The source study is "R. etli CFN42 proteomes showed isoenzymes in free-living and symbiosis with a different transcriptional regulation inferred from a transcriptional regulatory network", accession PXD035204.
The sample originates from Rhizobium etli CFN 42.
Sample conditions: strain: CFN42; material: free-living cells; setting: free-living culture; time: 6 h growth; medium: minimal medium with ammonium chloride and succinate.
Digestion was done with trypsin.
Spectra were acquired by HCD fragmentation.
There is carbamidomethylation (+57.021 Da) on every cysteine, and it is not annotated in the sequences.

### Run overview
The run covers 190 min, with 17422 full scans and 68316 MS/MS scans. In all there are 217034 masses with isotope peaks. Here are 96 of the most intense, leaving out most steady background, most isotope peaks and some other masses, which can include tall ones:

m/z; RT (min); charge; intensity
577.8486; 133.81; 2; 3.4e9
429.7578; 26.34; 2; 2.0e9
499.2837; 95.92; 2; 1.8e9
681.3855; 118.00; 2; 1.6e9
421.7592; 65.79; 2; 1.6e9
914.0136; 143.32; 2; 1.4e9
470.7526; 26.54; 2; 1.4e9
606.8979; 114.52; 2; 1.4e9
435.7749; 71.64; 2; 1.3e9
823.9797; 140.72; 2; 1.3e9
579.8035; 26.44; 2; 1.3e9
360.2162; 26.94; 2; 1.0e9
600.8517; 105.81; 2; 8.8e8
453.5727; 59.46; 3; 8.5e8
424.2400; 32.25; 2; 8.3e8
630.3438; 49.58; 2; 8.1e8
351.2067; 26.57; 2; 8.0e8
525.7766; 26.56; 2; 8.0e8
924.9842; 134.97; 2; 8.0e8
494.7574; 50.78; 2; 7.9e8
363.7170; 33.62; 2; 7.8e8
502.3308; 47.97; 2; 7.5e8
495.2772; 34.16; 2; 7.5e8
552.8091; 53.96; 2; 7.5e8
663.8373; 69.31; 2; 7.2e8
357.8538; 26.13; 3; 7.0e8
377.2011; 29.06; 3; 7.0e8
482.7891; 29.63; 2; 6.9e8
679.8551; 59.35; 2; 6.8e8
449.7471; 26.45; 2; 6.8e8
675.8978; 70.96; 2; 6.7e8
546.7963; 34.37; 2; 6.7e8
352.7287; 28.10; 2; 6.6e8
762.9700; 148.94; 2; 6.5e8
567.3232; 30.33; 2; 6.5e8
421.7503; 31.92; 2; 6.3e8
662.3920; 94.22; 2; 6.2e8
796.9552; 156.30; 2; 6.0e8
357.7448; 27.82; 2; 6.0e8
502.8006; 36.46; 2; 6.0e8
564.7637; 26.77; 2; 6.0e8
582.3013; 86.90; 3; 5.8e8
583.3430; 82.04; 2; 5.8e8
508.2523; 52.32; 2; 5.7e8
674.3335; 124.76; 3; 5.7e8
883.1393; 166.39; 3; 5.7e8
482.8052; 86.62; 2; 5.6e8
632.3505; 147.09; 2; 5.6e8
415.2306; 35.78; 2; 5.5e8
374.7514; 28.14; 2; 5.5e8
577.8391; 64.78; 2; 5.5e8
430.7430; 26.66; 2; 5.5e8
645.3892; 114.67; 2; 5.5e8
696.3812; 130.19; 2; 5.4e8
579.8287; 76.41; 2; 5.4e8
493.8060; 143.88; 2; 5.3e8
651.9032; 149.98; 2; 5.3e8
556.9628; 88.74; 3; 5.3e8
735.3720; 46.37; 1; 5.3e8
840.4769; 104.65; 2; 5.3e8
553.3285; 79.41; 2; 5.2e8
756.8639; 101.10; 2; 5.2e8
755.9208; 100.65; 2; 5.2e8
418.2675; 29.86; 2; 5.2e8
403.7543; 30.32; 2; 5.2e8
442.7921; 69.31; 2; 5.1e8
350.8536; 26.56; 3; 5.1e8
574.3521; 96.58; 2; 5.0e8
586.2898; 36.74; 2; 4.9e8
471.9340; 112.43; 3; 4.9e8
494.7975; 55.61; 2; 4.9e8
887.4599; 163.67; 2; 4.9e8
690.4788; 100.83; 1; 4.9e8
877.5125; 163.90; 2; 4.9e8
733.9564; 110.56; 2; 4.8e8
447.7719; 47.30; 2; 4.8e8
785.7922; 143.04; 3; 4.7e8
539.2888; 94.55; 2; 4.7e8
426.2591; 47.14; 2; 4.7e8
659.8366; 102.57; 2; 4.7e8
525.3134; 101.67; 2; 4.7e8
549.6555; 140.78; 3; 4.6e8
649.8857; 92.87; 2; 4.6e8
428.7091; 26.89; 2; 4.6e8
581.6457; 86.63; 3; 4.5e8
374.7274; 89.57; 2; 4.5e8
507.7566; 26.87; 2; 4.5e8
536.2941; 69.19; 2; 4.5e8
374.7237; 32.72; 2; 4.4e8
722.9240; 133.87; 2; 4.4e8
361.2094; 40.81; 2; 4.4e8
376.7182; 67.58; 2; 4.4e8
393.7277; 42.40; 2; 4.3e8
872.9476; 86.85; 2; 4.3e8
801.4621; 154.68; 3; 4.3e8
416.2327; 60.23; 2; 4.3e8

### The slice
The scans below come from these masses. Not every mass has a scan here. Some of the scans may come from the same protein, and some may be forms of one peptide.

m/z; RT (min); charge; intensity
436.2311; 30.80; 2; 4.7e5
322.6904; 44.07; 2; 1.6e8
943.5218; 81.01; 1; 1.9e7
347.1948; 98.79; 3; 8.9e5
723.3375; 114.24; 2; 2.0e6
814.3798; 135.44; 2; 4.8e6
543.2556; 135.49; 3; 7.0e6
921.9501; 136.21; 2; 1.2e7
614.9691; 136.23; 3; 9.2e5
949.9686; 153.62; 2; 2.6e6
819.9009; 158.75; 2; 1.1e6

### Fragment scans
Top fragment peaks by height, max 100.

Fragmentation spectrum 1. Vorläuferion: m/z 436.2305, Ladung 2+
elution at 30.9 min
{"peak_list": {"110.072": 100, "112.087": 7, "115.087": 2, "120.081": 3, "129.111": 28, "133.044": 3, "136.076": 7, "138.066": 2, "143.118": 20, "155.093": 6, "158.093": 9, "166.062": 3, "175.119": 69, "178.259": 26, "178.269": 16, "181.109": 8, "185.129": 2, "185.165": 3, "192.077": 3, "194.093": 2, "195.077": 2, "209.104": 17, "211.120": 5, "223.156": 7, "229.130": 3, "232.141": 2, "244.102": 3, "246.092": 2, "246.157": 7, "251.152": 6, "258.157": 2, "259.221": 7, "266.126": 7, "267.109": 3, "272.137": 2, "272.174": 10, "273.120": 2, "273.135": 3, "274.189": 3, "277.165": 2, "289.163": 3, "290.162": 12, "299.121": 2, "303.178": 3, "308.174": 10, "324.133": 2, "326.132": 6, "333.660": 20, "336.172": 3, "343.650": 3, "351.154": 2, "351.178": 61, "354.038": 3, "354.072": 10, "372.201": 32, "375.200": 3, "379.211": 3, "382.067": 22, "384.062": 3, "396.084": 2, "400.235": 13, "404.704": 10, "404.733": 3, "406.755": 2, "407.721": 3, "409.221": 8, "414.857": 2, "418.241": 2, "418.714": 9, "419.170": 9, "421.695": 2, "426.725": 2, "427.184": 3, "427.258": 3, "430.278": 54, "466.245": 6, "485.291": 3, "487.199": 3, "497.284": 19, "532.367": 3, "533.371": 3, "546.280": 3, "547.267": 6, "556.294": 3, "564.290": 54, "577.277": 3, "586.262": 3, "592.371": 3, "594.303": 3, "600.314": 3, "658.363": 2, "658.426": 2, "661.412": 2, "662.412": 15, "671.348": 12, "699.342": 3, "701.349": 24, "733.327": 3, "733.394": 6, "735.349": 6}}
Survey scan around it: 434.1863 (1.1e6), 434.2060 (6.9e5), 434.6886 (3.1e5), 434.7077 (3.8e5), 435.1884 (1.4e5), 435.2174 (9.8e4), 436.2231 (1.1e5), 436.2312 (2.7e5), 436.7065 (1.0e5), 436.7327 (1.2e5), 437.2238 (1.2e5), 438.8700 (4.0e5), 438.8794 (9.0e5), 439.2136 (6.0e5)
Rank 1: GIHQFNR (favoured, 70%); something unlisted (outside chance, 30%)
Explained peaks:
  110.072 Imm-H
  112.087 Imm-R-NH3
  120.081 Imm-F
  143.118 a2
  158.093 y1-NH3
  175.119 y1
  272.137 y2-NH3
  289.163 y2
  290.162 b3-H2O
  308.174 b3
  351.178 y5++
  379.211 internal-IHQ
  407.721 y6++
  546.280 y4-H2O
  547.267 y4-NH3
  564.290 y4
  701.349 y5

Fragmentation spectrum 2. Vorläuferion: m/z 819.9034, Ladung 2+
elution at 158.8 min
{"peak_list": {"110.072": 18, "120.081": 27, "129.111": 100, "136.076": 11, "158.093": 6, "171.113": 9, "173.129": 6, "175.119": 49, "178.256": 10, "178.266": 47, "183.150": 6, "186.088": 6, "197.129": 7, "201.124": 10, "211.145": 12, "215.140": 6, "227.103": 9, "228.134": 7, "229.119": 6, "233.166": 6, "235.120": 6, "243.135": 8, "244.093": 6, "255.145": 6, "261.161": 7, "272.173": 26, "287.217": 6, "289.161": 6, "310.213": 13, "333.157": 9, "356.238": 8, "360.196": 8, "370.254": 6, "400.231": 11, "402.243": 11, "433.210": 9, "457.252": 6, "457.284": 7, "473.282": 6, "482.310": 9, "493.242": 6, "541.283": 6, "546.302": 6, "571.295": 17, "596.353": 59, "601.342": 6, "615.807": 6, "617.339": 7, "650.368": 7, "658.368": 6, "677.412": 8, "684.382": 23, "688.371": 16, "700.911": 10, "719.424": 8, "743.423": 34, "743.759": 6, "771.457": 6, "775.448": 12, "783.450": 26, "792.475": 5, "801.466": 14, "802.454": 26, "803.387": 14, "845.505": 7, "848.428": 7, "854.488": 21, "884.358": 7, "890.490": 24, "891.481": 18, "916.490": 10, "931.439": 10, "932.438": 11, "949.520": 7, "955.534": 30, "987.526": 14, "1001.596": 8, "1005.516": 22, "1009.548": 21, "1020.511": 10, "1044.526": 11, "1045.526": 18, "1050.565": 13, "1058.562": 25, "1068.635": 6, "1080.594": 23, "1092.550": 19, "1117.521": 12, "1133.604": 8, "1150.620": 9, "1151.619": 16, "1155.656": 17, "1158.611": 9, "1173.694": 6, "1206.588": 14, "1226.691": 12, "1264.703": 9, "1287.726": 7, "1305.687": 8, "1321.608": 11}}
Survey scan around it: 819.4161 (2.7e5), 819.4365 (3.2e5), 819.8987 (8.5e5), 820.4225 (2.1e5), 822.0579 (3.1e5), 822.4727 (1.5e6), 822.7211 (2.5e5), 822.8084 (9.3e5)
Rank 1: LGFDNSDFFPVQPR (secure, 99%)
Explained peaks:
  120.081 Imm-F
  158.093 y1-NH3
  171.113 b2
  175.119 y1
  255.145 y2-NH3
  272.173 y2
  400.231 y3
  433.210 b4
  596.353 y5
  743.423 y6
  890.490 y7
  1005.516 y8
  1092.550 y9
  1206.588 y10
  1321.608 y11

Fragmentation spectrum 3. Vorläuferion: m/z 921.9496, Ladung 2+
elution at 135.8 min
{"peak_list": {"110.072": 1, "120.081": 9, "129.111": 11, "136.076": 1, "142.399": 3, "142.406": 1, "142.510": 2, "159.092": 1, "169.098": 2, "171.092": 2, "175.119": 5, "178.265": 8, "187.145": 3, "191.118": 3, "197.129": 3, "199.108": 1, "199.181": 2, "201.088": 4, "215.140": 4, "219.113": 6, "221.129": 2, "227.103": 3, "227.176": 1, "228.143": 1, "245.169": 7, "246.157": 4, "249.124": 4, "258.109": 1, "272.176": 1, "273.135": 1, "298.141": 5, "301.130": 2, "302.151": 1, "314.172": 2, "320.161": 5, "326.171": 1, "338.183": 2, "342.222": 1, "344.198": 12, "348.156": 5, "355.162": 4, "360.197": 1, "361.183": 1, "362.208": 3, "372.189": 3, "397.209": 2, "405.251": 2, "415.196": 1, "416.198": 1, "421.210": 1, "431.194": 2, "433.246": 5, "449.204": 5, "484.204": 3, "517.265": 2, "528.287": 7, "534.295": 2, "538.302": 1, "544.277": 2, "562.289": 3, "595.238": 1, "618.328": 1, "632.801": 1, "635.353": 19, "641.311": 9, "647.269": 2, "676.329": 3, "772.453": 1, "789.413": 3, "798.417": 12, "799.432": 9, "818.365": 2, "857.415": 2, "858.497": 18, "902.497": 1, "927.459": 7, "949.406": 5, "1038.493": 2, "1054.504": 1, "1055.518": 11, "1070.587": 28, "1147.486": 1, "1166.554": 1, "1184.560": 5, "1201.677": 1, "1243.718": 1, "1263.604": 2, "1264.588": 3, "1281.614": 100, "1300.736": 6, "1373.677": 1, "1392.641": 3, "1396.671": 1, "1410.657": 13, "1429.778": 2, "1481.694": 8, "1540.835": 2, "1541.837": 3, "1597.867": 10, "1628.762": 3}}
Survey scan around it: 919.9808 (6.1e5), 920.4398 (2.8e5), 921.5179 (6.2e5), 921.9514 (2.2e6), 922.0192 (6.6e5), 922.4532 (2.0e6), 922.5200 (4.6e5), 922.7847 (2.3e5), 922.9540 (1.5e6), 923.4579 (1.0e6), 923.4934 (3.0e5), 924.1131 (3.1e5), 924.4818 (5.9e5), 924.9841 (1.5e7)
Rank 1: LTFAEPEQEYPSLYR (secure, 99%)
Explained peaks:
  120.081 Imm-F
  136.076 Imm-Y
  175.119 y1
  187.145 a2
  191.118 internal-FA-CO
  197.129 b2-H2O
  199.108 internal-EP-CO
  201.088 internal-AE
  215.140 b2
  219.113 internal-FA
  221.129 internal-TF-CO
  227.103 internal-EP
  249.124 internal-TF
  258.109 internal-EQ
  298.141 internal-AEP
  302.151 internal-TFA-H2O
  320.161 internal-TFA
  338.183 y2
  344.198 b3-H2O
  348.156 internal-FAE
  355.162 internal-PEQ
  362.208 b3
  405.251 a4
  433.246 b4
  449.204 internal-TFAE
  484.204 internal-EPEQ
  534.295 a5
  538.302 y4
  544.277 b5-H2O
  562.289 b5
  618.328 y5-NH3
  632.801 y10-NH3++
  635.353 y5
  641.311 y10++
  647.269 internal-PEQEY
  798.417 y6
  927.459 y7
  1038.493 y8-NH3
  1055.518 y8
  1166.554 y9-H2O
  1184.560 y9
  1263.604 y10-H2O
  1264.588 y10-NH3
  1281.614 y10
  1392.641 b12
  1410.657 y11
  1481.694 y12
  1628.762 y13

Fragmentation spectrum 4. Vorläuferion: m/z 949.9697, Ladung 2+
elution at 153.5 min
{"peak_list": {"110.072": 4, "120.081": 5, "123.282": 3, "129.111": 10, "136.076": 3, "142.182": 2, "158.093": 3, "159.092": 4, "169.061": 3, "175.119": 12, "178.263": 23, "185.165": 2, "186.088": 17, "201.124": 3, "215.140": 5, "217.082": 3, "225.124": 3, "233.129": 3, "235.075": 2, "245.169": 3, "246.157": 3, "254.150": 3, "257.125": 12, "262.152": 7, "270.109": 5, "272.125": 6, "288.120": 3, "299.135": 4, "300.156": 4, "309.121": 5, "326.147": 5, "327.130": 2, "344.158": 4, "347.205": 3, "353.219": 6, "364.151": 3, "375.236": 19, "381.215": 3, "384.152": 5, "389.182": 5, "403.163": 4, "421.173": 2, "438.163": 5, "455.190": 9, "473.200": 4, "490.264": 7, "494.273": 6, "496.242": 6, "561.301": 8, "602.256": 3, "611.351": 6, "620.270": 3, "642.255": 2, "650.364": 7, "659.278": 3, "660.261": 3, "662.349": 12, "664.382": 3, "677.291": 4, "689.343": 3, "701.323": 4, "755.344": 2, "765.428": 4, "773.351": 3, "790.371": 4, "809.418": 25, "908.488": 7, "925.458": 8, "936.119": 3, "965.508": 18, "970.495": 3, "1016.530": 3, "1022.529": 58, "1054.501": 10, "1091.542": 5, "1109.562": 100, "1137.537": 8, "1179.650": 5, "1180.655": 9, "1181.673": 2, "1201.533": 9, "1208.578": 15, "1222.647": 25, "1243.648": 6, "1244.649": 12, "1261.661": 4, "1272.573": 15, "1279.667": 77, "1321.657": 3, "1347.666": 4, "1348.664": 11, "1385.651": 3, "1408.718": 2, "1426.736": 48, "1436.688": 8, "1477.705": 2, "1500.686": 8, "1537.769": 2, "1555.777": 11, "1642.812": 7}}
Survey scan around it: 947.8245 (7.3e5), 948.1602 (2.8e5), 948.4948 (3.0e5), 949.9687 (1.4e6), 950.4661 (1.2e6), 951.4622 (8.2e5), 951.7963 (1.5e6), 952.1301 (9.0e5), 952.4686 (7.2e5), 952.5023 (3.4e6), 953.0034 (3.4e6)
Rank 1: ANASEFGLSGGVFTADLSR (secure, 99%)
Explained peaks:
  120.081 Imm-F
  158.093 a2
  169.061 b2-NH3
  175.119 y1
  186.088 b2
  201.124 internal-LS
  217.082 internal-SE
  257.125 b3
  262.152 y2
  270.109 internal-ASE-H2O
  288.120 internal-ASE
  300.156 internal-ADL
  326.147 b4-H2O
  327.130 b4-NH3
  344.158 b4
  364.151 internal-SEF
  375.236 y3
  421.173 internal-SEFG
  455.190 b5-H2O
  473.200 b5
  490.264 y4
  561.301 y5
  602.256 b6-H2O
  620.270 b6
  659.278 b7-H2O
  660.261 b7-NH3
  662.349 y6
  677.291 b7
  773.351 b8-NH3
  790.371 b8
  809.418 y7
  908.488 y8
  965.508 y9
  1022.529 y10
  1091.542 y11-H2O
  1109.562 y11
  1222.647 y12
  1261.661 y13-H2O
  1279.667 y13
  1408.718 y14-H2O
  1426.736 y14
  1537.769 y15-H2O
  1555.777 y15
  1642.812 y16

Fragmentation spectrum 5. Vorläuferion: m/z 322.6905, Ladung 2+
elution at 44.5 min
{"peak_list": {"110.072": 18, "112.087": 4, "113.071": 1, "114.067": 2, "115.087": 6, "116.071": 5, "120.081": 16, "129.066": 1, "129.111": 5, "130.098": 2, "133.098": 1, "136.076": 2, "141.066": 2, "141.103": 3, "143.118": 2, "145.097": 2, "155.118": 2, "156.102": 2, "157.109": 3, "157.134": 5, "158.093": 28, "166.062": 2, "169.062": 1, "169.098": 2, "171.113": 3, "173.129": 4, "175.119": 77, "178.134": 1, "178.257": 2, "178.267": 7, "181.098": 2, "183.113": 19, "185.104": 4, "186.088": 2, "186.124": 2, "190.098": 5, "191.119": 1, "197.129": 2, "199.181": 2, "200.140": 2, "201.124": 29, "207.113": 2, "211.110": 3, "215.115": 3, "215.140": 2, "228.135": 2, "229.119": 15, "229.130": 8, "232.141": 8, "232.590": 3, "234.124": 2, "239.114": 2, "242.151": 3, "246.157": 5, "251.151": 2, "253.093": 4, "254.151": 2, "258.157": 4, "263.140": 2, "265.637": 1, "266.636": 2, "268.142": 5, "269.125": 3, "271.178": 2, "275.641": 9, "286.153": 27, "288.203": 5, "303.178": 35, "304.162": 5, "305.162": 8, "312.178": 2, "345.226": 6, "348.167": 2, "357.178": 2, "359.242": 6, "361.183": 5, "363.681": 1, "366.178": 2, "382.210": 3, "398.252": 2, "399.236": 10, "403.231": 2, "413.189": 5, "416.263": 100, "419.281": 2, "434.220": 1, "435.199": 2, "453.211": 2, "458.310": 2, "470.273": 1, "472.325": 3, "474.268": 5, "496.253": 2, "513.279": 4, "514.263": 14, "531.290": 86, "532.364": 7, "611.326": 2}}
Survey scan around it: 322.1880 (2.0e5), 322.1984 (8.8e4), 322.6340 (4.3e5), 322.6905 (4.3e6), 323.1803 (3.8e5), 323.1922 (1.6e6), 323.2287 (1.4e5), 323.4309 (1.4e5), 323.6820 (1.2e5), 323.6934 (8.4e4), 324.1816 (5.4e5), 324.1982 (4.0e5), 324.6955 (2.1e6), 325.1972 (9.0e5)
Rank 1: no confident match

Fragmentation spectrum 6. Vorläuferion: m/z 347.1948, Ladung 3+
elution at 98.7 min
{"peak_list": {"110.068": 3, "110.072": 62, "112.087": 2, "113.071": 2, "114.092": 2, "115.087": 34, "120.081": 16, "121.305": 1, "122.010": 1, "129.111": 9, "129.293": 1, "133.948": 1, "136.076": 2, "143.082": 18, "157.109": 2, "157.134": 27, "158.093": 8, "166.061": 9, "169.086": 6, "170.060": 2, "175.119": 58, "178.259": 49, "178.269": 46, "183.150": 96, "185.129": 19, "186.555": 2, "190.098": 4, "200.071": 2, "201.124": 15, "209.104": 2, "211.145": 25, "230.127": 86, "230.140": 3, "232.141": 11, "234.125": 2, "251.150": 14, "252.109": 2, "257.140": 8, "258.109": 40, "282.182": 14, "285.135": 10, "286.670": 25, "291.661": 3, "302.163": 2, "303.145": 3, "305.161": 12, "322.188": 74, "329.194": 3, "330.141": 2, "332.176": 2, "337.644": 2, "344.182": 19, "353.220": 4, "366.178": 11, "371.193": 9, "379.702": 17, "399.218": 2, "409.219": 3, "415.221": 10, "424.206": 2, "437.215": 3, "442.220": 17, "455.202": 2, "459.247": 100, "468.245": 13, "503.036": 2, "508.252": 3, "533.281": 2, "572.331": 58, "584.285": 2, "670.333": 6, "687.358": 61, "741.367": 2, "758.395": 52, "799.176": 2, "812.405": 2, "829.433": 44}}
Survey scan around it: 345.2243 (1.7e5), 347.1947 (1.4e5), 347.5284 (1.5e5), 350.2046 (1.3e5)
Rank 1: PIAADIHFR (secure, 99%)
Explained peaks:
  110.072 Imm-H
  112.087 Imm-R-NH3
  115.087 internal-AA-CO
  120.081 Imm-F
  143.082 internal-AA
  157.109 y1-H2O
  157.134 internal-IA-CO
  158.093 y1-NH3
  175.119 y1
  183.150 a2
  185.129 internal-IA
  211.145 b2
  230.127 y3++
  251.150 internal-IH
  257.140 internal-HF-CO
  258.109 internal-AAD
  282.182 b3
  285.135 internal-HF
  286.670 y4++
  305.161 y2-NH3
  322.188 y2
  344.182 y5++
  353.220 b4
  366.178 internal-DIH
  371.193 internal-IAAD
  379.702 y6++
  415.221 y7++
  437.215 internal-ADIH
  442.220 y3-NH3
  459.247 y3
  468.245 b5
  572.331 y4
  670.333 y5-NH3
  687.358 y5
  741.367 y6-NH3
  758.395 y6
  812.405 y7-NH3
  829.433 y7

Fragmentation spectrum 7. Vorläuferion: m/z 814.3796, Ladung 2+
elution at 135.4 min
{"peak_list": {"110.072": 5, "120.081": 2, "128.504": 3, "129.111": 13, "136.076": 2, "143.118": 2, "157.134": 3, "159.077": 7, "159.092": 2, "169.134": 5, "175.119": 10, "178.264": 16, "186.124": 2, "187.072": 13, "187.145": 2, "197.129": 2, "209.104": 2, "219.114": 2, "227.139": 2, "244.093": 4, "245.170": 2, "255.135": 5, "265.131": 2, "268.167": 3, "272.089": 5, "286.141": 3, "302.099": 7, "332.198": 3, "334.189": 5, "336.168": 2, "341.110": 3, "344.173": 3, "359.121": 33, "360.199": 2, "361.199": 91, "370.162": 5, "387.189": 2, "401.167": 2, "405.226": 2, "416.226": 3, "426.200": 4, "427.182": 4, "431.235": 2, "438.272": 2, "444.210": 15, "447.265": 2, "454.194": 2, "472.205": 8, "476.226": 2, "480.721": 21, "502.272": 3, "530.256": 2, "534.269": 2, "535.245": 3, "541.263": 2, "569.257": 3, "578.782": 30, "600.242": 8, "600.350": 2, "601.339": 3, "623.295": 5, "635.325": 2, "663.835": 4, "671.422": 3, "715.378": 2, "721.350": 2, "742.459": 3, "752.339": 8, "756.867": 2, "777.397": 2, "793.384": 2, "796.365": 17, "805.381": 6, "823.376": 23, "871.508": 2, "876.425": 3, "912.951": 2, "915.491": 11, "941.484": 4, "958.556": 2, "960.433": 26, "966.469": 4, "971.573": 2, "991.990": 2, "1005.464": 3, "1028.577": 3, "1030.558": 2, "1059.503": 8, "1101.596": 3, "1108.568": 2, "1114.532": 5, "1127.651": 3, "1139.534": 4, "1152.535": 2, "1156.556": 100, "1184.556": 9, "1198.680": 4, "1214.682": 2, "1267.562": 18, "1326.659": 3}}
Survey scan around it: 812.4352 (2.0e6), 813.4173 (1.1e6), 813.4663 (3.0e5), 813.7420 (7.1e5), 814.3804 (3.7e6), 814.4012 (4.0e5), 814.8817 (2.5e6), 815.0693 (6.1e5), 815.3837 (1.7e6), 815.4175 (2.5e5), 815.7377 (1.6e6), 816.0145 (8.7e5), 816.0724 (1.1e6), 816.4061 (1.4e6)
Rank 1: DADGLPVHAEFDWR (secure, 99%)
Explained peaks:
  110.072 Imm-H
  120.081 Imm-F
  159.077 a2
  159.092 Imm-W
  169.134 internal-PV-CO
  175.119 y1
  187.072 b2
  197.129 internal-PV
  209.104 internal-HA
  244.093 internal-ADG
  268.167 internal-GLP
  286.141 internal-DGL
  302.099 b3
  334.189 internal-PVH
  341.110 b4-H2O
  344.173 y2-NH3
  359.121 b4
  361.199 y2
  405.226 internal-PVHA
  444.210 a5
  454.194 b5-H2O
  472.205 b5
  476.226 y3
  480.721 y7++
  530.256 y8++
  534.269 internal-PVHAE
  541.263 a6
  569.257 b6
  578.782 y9++
  623.295 y4
  635.325 y10++
  663.835 y11++
  721.350 y12++
  752.339 y5
  756.867 y13++
  805.381 b8
  823.376 y6
  876.425 b9
  960.433 y7
  1005.464 b10
  1059.503 y8
  1139.534 y9-NH3
  1152.535 b11
  1156.556 y9
  1267.562 b12
  1326.659 y11

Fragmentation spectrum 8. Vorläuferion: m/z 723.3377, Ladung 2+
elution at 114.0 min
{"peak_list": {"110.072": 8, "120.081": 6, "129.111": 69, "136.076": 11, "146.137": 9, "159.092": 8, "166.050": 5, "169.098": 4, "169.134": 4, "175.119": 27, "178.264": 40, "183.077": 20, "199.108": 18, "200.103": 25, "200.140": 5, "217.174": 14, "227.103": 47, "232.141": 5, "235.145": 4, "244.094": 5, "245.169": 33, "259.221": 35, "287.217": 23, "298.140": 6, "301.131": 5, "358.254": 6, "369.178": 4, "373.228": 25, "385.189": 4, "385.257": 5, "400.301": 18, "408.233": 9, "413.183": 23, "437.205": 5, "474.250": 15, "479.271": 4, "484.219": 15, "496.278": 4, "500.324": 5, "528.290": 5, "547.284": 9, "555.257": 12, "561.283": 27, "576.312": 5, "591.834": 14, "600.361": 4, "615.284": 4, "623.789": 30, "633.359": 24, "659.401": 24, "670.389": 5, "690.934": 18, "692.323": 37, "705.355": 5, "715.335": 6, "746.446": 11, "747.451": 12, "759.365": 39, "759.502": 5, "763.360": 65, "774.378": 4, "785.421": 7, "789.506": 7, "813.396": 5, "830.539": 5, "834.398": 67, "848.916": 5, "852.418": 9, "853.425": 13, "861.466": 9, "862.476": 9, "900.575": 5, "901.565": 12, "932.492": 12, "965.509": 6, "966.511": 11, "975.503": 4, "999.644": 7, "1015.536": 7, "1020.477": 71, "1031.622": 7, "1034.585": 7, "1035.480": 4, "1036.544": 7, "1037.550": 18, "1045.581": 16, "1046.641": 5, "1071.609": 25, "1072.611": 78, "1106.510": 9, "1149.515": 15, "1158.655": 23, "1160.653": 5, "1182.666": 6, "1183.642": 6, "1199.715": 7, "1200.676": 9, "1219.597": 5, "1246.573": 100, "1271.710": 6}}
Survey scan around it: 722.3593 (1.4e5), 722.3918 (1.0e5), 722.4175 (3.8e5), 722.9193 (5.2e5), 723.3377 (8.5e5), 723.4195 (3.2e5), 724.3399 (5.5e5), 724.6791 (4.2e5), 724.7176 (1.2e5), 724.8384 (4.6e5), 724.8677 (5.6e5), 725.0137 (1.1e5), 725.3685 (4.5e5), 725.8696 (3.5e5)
Rank 1: AQPEWAAMSPMAR (secure, 99%)
Explained peaks:
  159.092 Imm-W
  175.119 y1
  183.077 b2-NH3
  200.103 b2
  413.183 internal-PEW
  474.250 y4
  484.219 internal-PEWA
  555.257 internal-PEWAA
  561.283 y5
  623.789 y11++
  692.323 y6
  763.360 y7
  834.398 y8
  1020.477 y9
  1149.515 y10
  1246.573 y11

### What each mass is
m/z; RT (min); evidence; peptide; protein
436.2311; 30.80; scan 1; GIHQFNR (uncertain); Galactonate dehydratase protein (Q2K091), if the peptide is right
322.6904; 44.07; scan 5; no label; -
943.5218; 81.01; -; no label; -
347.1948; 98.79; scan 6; PIAADIHFR; gal
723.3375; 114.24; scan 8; AQPEWAAMSPMAR; betB
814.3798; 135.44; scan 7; DADGLPVHAEFDWR; gal
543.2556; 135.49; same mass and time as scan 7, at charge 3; DADGLPVHAEFDWR; gal
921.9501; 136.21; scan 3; LTFAEPEQEYPSLYR; gal
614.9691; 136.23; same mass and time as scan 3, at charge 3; LTFAEPEQEYPSLYR; gal
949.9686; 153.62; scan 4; ANASEFGLSGGVFTADLSR; betB
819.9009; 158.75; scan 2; LGFDNSDFFPVQPR; Galactonate dehydratase protein (Q2K091)

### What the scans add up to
- Scans 3, 6 and 7: 3 peptides of D-galactose-1-dehydrogenase protein (gal, Q2KA75). These scans cover residues 201-223 and 256-270 of its 308 residues.
- Scans 4 and 8: 2 peptides of Betaine aldehyde dehydrogenase (betB, Q2KB42). These scans cover residues 56-68 and 405-423 of its 487 residues.